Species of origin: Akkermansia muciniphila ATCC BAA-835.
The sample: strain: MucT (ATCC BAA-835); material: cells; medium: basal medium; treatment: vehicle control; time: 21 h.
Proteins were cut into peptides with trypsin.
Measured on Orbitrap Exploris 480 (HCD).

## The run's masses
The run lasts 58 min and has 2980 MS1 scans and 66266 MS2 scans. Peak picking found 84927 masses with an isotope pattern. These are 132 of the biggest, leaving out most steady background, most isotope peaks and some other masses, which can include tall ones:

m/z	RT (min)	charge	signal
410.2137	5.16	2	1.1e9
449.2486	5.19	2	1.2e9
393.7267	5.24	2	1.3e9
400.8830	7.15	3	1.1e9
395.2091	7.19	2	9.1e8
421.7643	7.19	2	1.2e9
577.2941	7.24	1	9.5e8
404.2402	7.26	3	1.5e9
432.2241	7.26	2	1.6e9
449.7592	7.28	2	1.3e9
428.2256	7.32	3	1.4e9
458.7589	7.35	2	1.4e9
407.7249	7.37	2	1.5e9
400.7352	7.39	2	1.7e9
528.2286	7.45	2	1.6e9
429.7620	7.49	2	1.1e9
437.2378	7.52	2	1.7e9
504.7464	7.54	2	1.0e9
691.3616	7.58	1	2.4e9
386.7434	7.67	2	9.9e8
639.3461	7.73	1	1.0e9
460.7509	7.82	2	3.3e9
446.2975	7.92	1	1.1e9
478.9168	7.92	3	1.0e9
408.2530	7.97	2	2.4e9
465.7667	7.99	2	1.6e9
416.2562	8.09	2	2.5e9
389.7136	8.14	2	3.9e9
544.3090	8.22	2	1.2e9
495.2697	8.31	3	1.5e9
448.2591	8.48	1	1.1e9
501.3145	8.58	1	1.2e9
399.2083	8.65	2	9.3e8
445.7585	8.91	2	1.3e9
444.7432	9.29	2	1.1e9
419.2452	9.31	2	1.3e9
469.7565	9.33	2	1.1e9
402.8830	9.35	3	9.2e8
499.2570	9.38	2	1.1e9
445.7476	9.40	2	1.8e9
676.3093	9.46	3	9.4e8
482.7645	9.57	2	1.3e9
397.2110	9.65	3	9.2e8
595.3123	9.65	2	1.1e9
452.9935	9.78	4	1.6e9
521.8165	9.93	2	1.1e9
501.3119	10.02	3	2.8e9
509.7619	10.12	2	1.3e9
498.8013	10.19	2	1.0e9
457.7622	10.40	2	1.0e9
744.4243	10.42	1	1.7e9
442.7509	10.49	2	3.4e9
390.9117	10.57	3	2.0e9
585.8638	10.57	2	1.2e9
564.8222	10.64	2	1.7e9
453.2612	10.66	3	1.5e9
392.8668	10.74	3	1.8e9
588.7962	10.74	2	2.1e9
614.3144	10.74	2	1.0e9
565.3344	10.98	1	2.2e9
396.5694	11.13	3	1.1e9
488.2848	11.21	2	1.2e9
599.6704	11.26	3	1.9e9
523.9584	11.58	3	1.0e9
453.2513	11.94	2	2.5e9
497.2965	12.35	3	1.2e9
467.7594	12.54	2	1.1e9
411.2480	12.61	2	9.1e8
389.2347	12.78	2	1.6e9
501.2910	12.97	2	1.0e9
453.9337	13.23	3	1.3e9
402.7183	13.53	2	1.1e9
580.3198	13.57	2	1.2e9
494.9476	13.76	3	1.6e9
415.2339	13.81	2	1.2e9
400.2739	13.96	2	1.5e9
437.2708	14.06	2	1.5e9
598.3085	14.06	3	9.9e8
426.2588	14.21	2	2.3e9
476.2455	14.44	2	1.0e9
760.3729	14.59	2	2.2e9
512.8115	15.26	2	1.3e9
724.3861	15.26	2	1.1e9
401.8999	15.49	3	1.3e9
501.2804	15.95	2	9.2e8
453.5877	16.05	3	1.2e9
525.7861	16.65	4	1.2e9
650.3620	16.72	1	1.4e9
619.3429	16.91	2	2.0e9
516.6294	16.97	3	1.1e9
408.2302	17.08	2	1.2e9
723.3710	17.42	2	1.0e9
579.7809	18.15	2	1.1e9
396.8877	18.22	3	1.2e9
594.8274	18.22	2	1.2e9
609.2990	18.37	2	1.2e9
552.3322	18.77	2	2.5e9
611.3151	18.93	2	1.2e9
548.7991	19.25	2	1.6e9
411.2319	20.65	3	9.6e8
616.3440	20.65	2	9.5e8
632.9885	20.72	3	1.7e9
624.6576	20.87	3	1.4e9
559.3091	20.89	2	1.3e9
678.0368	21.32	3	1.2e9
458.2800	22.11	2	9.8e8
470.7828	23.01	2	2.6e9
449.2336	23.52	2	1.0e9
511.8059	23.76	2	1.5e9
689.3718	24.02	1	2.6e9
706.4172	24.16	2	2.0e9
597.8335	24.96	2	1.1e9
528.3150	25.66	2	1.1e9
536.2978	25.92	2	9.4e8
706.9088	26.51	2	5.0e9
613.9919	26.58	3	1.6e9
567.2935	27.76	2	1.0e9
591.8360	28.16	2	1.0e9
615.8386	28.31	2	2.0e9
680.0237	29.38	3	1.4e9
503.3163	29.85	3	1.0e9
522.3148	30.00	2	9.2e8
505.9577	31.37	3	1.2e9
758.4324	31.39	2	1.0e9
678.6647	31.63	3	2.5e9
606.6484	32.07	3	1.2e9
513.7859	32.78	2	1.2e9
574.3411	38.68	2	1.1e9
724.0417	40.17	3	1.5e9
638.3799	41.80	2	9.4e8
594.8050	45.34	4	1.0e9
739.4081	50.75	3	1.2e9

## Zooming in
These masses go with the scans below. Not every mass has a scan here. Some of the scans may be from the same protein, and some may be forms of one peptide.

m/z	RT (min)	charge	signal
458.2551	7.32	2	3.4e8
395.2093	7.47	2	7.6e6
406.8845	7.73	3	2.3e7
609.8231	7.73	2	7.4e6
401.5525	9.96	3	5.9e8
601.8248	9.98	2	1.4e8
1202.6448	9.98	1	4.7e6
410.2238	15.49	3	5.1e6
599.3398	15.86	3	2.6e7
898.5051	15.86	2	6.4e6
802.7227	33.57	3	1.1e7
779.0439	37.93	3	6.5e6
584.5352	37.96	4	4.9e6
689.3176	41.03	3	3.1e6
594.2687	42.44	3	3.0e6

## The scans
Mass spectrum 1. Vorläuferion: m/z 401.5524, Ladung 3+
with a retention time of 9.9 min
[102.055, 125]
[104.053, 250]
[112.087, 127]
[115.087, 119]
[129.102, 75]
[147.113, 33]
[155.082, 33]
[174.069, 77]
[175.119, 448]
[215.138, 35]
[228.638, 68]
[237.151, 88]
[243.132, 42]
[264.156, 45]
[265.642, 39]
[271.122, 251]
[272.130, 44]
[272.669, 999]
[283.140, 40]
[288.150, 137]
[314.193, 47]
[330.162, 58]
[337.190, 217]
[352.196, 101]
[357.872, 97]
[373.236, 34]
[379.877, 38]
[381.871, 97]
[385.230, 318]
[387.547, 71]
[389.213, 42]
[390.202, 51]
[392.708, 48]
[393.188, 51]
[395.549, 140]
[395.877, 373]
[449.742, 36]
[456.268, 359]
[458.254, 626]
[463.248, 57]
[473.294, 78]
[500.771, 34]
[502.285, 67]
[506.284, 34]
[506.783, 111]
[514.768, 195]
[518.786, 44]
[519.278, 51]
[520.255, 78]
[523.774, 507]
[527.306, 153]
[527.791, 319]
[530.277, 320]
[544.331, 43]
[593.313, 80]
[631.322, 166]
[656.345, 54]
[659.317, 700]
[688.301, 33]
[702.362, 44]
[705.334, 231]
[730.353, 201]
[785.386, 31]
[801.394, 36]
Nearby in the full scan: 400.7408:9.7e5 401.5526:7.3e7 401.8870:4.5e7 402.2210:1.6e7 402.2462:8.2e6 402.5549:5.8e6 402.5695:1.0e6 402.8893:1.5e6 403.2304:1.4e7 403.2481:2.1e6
Interpreted peaks: 175.119 y1, 473.294 y4, 237.151 y4(2+), 544.331 y5, 272.669 y5(2+), 337.190 y6(2+), 458.254 y8(2+), 357.872 y9(3+), 288.150 b2, 530.277 b4, 265.642 b4(2+), 659.317 b5, 330.162 b5(2+), 730.353 b6, 801.394 b7, 514.768 b9(2+), 314.193 y2-17, 385.230 y3-17, 456.268 y4-17, 228.638 y4-17(2+), 527.306 y5-17, 264.156 y5-17(2+), 656.345 y6-17, 785.386 y7-17, 392.708 y7-18(2+), 449.742 y8-17(2+), 527.791 y9-17(2+), 271.122 b2-17, 373.236 a3, 631.322 a5, 702.362 a6, 395.549 p-18(3+), 395.877 p-17(3+), 215.138 int IE-28, 243.132 int IE, 102.055 imm. E, 104.053 imm. M, 112.087 imm. R-17
Assignment: MRIEEAAARR
Posterior probability: 99%

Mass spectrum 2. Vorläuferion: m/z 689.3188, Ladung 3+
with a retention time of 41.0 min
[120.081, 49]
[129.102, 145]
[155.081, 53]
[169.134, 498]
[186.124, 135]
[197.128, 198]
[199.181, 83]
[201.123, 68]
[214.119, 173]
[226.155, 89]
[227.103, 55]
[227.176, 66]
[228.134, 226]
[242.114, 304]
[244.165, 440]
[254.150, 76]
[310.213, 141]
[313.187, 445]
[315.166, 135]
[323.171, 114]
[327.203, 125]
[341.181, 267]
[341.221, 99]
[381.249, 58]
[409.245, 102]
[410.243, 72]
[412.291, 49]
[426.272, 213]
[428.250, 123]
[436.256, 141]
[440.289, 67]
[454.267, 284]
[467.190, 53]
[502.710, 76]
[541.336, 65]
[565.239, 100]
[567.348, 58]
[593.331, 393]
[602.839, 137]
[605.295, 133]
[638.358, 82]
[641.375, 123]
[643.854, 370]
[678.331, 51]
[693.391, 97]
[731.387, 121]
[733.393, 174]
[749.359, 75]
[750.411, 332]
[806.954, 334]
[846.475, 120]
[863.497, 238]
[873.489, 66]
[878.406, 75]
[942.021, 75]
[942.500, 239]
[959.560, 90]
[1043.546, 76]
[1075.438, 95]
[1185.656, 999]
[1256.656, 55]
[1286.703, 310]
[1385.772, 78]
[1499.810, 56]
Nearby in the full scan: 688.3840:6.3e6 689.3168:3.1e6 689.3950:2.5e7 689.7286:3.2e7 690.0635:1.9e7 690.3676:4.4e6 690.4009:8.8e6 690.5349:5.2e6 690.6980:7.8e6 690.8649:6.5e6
Interpreted peaks: 565.239 y5, 678.331 y6, 749.359 y7, 878.406 y8, 467.190 b9(2+), 502.710 b10(2+), 1075.438 b11
Assignment: AERDSAACEAALEALSECAR
Posterior probability: 90%
Further peaks fit a co-eluting peptide: SGPVLINVTPELLKTMEPK, 3+, precursor 689.39. Ions: 242.114 b3, 244.165 y2, 341.181 b4, 454.267 b5, 567.348 b6, 605.295 y5, 733.393 y6, 846.475 y7, 959.560 y8, 1185.656 y10, 1286.703 y11, 1385.772 y12, 1499.810 y13

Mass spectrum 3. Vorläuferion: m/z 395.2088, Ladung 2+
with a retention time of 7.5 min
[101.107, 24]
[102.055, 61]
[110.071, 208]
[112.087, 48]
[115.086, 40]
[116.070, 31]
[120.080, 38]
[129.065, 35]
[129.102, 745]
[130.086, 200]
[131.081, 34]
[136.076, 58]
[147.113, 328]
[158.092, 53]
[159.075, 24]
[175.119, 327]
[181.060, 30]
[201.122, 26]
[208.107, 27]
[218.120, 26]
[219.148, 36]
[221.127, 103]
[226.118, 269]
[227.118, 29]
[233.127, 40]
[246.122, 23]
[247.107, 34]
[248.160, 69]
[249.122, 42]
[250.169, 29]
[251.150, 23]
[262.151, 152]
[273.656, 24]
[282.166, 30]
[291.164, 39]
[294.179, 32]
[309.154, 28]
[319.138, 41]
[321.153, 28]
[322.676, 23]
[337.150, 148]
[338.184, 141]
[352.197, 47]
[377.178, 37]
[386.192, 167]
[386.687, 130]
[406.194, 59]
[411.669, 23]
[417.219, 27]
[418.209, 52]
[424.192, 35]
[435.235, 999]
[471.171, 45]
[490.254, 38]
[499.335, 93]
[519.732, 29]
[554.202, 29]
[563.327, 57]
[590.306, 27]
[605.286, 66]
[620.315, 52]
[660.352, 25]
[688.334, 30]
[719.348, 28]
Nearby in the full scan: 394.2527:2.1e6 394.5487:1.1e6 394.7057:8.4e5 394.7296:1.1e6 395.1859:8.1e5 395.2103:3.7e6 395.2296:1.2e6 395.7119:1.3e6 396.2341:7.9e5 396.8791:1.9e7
Interpreted peaks: 147.113 y1, 291.164 y3, 406.194 y4, 590.306 y6, 129.102 y1-18, 130.086 y1-17, 101.107 imm. K
Assignment: QAAIDSGK
Posterior probability: 90%

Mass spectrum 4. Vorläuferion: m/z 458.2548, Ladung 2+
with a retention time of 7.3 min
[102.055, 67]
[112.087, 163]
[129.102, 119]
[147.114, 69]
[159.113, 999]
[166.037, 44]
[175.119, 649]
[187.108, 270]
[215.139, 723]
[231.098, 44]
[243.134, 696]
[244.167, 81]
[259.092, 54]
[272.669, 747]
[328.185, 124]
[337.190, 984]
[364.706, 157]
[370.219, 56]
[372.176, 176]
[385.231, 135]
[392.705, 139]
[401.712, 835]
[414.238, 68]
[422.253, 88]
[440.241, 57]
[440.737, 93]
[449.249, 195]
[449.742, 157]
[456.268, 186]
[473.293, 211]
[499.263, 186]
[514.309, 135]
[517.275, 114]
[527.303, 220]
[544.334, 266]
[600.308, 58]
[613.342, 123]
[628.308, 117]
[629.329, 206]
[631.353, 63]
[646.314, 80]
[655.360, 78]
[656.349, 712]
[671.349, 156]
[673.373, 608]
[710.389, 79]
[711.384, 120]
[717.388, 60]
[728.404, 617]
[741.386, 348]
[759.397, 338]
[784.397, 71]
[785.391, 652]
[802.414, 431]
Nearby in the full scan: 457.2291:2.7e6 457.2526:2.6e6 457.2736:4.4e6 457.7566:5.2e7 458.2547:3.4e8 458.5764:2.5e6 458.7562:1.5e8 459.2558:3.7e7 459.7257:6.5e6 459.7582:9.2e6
Against scan 1, this peptide measures about 287.14 Da lighter. Shared peaks include scan 1's y1, y4, y5, y5(2+) and y6(2+). Moved by the same mass: that scan's b4 to 243.134 (b2 here), b5 to 372.176 (b3 here).
Interpreted peaks: 175.119 y1, 473.293 y4, 544.334 y5, 272.669 y5(2+), 673.373 y6, 337.190 y6(2+), 802.414 y7, 401.712 y7(2+), 243.134 b2, 372.176 b3, 741.386 b7, 385.231 y3-17, 456.268 y4-17, 527.303 y5-17, 655.360 y6-18, 656.349 y6-17, 328.185 y6-18(2+), 785.391 y7-17, 392.705 y7-18(2+), 215.139 a2, 449.249 p-18(2+), 449.742 p-17(2+), 231.098 int EE-28, 259.092 int EE, 370.219 int AAAR, 102.055 imm. E, 112.087 imm. R-17
Assignment: IEEAAARR
Posterior probability: 99%

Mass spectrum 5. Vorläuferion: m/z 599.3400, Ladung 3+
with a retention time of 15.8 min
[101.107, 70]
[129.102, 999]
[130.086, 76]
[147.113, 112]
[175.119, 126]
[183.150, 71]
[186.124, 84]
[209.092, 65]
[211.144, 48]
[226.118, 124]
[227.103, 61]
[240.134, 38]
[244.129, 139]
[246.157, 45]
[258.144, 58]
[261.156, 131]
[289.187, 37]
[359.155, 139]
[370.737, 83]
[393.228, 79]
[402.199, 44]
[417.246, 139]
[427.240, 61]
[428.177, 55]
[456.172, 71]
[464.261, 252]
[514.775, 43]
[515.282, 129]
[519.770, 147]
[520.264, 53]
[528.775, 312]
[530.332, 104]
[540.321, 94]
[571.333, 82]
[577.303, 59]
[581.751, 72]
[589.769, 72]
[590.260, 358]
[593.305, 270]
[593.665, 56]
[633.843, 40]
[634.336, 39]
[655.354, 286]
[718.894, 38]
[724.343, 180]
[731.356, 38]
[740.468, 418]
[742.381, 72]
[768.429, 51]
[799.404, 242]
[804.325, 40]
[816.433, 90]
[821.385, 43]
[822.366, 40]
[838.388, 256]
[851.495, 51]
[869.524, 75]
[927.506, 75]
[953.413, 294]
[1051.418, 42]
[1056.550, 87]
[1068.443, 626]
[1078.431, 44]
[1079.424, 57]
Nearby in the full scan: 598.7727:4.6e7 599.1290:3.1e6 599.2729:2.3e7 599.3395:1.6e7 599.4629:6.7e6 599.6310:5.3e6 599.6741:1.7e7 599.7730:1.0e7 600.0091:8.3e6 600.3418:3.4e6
Interpreted peaks: 147.113 y1, 261.156 y2, 417.246 y4, 530.332 y5, 740.468 y7, 370.737 y7(2+), 869.524 y8, 571.333 y11(2+), 427.240 b4, 540.321 b5, 655.354 b6, 742.381 b7, 799.404 b8, 927.506 b9, 464.261 b9(2+), 1056.550 b10, 528.775 b10(2+), 577.303 b11(2+), 633.843 b12(2+), 718.894 b14(2+), 768.429 b15(2+), 129.102 y1-18, 130.086 y1-17, 244.129 y2-17, 851.495 y8-18, 519.770 b10-18(2+), 520.264 b10-17(2+), 816.433 b16-18(2+), 593.665 p-17(3+), 183.150 int PI-28, 186.124 int GK, 209.092 int EP-18, 211.144 int PI, 227.103 int EP, 240.134 int KE-18, 258.144 int KE, 402.199 int SGKE, 101.107 imm. K
Assignment: RQAAIDSGKEPIIGVNK
Posterior probability: 99%
Further peaks fit a co-eluting peptide: KDDNMEAFAR, 2+, precursor 598.77. Ions: 175.119 y1, 246.157 y2, 359.155 b3, 393.228 y3, 593.305 y5, 724.343 y6, 838.388 y7, 953.413 y8, 1068.443 y9

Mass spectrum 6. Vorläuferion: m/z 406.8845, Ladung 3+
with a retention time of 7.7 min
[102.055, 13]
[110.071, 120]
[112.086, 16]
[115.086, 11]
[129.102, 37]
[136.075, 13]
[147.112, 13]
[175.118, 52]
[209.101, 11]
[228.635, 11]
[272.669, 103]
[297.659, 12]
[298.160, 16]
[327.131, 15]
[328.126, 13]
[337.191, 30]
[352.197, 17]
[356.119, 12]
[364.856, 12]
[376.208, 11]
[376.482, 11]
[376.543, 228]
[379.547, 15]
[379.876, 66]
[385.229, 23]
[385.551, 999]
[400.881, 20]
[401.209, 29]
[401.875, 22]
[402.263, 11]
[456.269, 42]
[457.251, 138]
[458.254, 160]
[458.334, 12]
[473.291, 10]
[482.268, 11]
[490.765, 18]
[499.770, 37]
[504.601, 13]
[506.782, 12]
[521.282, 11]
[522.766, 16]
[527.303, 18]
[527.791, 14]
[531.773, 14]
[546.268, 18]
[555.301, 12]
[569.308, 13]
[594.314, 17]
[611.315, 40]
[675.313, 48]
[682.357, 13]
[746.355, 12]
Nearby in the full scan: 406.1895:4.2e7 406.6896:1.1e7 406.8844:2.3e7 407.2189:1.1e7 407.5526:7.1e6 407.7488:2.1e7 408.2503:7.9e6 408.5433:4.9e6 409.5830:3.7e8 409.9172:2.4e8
Against scan 1, the neutral mass is about 16.00 Da heavier. Shared peaks include that scan's y1, y4, y5(2+), y6(2+) and y8(2+). Moved by the same mass, divided by the ion's charge: that scan's b4 to 546.268, b5 to 675.313, b6 to 746.355, b9(2+) to 522.766.
Interpreted peaks: 175.118 y1, 402.263 y3, 473.291 y4, 272.669 y5(2+), 337.191 y6(2+), 458.254 y8(2+), 546.268 b4, 675.313 b5, 746.355 b6, 522.766 b9(2+), 385.229 y3-17, 456.269 y4-17, 228.635 y4-17(2+), 527.303 y5-17, 527.791 y9-17(2+), 611.315 b5-64, 385.551 p-64(3+), 400.881 p-18(3+), 401.209 p-17(3+), 102.055 imm. E, 112.086 imm. R-17
Assignment: M(+15.99)RIEEAAARR
Posterior probability: 99%

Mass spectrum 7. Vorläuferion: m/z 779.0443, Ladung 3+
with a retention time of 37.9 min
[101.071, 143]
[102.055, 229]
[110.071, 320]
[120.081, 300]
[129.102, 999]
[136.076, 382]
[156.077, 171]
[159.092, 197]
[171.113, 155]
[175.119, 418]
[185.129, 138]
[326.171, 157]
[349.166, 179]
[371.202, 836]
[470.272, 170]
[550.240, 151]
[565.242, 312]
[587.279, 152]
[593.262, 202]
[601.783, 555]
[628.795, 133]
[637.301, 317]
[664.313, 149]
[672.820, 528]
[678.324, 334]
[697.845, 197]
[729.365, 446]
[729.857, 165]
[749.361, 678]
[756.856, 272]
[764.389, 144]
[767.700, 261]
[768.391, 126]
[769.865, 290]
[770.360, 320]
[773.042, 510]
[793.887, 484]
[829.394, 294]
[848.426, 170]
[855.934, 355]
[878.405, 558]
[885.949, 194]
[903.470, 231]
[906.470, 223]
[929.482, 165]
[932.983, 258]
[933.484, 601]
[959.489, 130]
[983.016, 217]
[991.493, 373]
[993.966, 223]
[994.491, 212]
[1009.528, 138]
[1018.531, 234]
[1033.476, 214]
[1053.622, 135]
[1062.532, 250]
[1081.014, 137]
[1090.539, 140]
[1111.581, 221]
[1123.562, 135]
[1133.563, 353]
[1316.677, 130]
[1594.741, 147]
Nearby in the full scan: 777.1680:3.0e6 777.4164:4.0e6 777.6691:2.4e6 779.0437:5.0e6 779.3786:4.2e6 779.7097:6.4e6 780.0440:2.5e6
Relative to scan 2, this peptide measures about 269.18 Da heavier. Shared peaks include that scan's y5, y6, y7 and y8. Shifted by that mass, divided by the ion's charge: that scan's b9(2+) to 601.783 (b11(2+) here), b10(2+) to 637.301 (b12(2+) here).
Interpreted peaks: 175.119 y1, 349.166 y3, 565.242 y5, 678.324 y6, 749.361 y7, 878.405 y8, 991.493 y9, 1062.532 y10, 1133.563 y11, 1594.741 y16, 1033.476 y20(2+), 470.272 b4, 371.202 b6(2+), 601.783 b11(2+), 637.301 b12(2+), 672.820 b13(2+), 729.365 b14(2+), 793.887 b15(2+), 829.394 b16(2+), 885.949 b17(2+), 993.966 b19(2+), 1081.014 b21(2+), 593.262 b11-17(2+), 628.795 b12-17(2+), 664.313 b13-17(2+), 773.042 p-18(3+), 185.129 int AL, 102.055 imm. E
Assignment: LRAERDSAACEAALEALSECAR
Posterior probability: 99%

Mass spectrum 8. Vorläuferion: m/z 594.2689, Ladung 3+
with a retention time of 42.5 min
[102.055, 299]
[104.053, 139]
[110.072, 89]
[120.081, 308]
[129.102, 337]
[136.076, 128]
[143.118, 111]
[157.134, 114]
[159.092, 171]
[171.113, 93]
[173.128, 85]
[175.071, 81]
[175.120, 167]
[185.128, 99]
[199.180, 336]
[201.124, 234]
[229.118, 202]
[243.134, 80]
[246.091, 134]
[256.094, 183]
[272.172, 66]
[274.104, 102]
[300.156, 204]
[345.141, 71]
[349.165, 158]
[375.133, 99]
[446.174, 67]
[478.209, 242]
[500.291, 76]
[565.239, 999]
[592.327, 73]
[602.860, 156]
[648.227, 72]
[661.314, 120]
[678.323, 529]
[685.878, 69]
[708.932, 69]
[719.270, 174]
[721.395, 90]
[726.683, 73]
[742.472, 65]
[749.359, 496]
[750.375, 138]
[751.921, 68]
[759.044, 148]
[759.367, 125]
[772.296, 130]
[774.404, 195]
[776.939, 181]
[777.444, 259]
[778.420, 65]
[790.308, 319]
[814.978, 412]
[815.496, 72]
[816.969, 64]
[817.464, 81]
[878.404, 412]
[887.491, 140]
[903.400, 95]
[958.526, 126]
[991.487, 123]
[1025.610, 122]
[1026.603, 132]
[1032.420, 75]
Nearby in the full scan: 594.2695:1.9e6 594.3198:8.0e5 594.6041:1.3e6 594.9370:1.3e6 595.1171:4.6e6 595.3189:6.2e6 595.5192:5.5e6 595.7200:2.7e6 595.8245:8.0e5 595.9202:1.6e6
Relative to scan 2, the neutral mass is about 285.15 Da lighter. Recurring here: scan 2's y5, y6, y7 and y8.
Interpreted peaks: 175.120 y1, 349.165 y3, 478.209 y4, 565.239 y5, 678.323 y6, 749.359 y7, 878.404 y8, 991.487 y9, 274.104 b3, 345.141 b4, 648.227 b6, 719.270 b7, 790.308 b8, 903.400 b9, 1032.420 b10, 256.094 b3-18, 772.296 b8-18, 175.071 a2, 157.134 int AL-28, 173.128 int LS-28, 185.128 int AL, 201.124 int LS, 243.134 int LE, 246.091 int AC(+71.04), 375.133 int AC(+71.04)E, 446.174 int AAC(+71.04)E, 102.055 imm. E
Assignment: DSAAC(+71.04)EAALEALSECAR
Posterior probability: 70%

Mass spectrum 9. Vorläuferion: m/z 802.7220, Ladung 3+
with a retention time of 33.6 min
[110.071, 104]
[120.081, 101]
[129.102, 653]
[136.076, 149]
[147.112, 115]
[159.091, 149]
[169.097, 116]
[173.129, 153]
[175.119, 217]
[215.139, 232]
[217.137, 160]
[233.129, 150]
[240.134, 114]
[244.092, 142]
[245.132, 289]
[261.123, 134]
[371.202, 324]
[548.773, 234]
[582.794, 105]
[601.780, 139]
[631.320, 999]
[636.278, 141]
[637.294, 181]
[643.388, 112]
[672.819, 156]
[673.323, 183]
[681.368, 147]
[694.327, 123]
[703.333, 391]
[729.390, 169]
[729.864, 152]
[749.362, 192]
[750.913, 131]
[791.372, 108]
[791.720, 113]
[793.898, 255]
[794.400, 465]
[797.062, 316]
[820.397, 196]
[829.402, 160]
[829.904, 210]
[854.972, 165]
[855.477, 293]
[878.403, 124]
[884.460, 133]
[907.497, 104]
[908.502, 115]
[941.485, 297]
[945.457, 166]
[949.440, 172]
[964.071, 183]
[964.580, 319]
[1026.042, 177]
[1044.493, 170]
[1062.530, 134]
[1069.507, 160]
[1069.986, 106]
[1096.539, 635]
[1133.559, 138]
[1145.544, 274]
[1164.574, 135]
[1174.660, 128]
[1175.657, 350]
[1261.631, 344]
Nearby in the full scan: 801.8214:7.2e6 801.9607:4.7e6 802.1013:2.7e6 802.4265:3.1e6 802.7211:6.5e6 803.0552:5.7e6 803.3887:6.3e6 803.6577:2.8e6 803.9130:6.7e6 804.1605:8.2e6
Interpreted peaks: 175.119 y1, 636.278 y5, 749.362 y6, 820.397 y7, 949.440 y8, 1062.530 y9, 1133.559 y10, 371.202 b6(2+), 601.780 b11(2+), 637.294 b12(2+), 672.819 b13(2+), 829.402 b16(2+), 673.323 b13(2+) iso1, 829.904 b16(2+) iso1
Assignment: LRAERDSAACEAALEALSEC(+71.04)AR
Posterior probability: 35%

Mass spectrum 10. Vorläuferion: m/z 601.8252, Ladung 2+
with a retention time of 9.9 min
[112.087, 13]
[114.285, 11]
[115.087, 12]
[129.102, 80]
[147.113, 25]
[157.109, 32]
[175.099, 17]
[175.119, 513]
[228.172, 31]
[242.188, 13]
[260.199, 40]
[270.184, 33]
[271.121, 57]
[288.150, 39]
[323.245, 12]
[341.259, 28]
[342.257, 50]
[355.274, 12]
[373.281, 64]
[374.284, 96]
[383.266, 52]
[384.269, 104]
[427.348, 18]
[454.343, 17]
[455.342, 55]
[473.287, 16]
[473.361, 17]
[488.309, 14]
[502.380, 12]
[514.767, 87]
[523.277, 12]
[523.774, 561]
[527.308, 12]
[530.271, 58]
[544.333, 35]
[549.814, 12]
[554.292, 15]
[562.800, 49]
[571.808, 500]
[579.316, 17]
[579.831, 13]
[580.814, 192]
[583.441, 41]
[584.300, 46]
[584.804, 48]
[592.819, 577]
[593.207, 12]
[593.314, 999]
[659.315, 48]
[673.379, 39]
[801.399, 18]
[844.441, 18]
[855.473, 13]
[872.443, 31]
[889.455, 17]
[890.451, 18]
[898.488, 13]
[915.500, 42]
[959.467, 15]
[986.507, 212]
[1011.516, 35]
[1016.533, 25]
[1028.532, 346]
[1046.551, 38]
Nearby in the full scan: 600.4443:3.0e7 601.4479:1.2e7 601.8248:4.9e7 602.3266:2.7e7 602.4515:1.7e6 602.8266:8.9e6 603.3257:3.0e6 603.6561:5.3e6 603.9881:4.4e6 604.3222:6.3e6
Same neutral mass as scan 1, at another charge and at about the same time. Recurring here: that scan's b2, b4, b5, b7, b9(2+), y1, y4 and y5.
Interpreted peaks: 175.119 y1, 473.287 y4, 544.333 y5, 673.379 y6, 915.500 y8, 288.150 b2, 530.271 b4, 659.315 b5, 801.399 b7, 872.443 b8, 1028.532 b9, 514.767 b9(2+), 157.109 y1-18, 527.308 y5-17, 898.488 y8-17, 271.121 b2-17, 1011.516 b9-17, 844.441 a8, 592.819 p-18(2+), 593.314 p-17(2+), 112.087 imm. R-17
Assignment: MRIEEAAARR
Posterior probability: 99%

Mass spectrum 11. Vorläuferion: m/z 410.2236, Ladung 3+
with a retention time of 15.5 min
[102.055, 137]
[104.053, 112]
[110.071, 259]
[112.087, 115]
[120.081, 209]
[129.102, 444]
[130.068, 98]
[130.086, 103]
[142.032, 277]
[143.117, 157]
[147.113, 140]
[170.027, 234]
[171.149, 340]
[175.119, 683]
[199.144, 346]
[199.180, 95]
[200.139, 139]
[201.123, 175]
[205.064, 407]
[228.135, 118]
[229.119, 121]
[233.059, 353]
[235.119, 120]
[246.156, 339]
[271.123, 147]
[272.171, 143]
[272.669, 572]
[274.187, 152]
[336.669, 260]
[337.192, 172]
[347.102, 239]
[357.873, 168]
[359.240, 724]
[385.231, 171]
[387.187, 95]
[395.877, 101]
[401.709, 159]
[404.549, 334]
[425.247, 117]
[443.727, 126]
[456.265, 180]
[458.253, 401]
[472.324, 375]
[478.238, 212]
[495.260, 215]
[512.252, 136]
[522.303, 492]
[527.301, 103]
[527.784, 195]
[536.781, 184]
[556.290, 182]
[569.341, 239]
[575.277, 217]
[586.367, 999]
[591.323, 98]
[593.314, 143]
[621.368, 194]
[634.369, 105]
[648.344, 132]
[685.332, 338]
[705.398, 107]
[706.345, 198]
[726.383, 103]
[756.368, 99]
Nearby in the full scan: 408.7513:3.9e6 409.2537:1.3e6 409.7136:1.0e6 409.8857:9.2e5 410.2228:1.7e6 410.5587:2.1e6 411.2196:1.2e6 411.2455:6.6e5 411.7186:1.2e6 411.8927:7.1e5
Interpreted peaks: 175.119 y1, 272.669 y5(2+), 337.192 y6(2+), 401.709 y7(2+), 458.253 y8(2+), 357.873 y9(3+), 556.290 b4, 685.332 b5, 756.368 b6, 385.231 y3-17, 456.265 y4-17, 527.301 y5-17, 130.068 a1, 404.549 p-17(3+), 102.055 imm. E, 104.053 imm. M, 112.087 imm. R-17
Assignment: (+26.02)-MRIEEAAARR
Posterior probability: 45%

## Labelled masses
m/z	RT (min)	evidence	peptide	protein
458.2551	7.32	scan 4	IEEAAARR	methylmalonyl-CoA mutase (B2UNS8)
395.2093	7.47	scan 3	QAAIDSGK	methylmalonyl-CoA mutase (B2UNS8)
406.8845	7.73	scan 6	M(+15.99)RIEEAAARR	methylmalonyl-CoA mutase (B2UNS8)
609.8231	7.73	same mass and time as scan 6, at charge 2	M(+15.99)RIEEAAARR	methylmalonyl-CoA mutase (B2UNS8)
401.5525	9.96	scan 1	MRIEEAAARR	methylmalonyl-CoA mutase (B2UNS8)
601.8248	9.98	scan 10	MRIEEAAARR	methylmalonyl-CoA mutase (B2UNS8)
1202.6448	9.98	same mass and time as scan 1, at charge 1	MRIEEAAARR	methylmalonyl-CoA mutase (B2UNS8)
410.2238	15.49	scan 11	(+26.02)-MRIEEAAARR (only a guess)	methylmalonyl-CoA mutase (B2UNS8), if the peptide is right
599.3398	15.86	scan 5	RQAAIDSGKEPIIGVNK	methylmalonyl-CoA mutase (B2UNS8)
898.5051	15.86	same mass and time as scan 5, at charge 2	RQAAIDSGKEPIIGVNK	methylmalonyl-CoA mutase (B2UNS8)
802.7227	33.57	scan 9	LRAERDSAACEAALEALSEC(+71.04)AR (only a guess)	methylmalonyl-CoA mutase (B2UNS8), if the peptide is right
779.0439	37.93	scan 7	LRAERDSAACEAALEALSECAR	methylmalonyl-CoA mutase (B2UNS8)
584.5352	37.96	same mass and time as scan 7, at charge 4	LRAERDSAACEAALEALSECAR	methylmalonyl-CoA mutase (B2UNS8)
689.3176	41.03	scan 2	AERDSAACEAALEALSECAR	methylmalonyl-CoA mutase (B2UNS8)
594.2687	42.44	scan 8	DSAAC(+71.04)EAALEALSECAR (uncertain)	methylmalonyl-CoA mutase (B2UNS8), if the peptide is right

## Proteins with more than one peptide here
- Scans 1, 2, 3, 4, 5, 6, 7 and 10: 6 peptides of methylmalonyl-CoA mutase (Amuc_1983, B2UNS8). These scans cover residues 435-460 and 490-511 of its 714 residues. Scans 8, 9 and 11 may belong here too.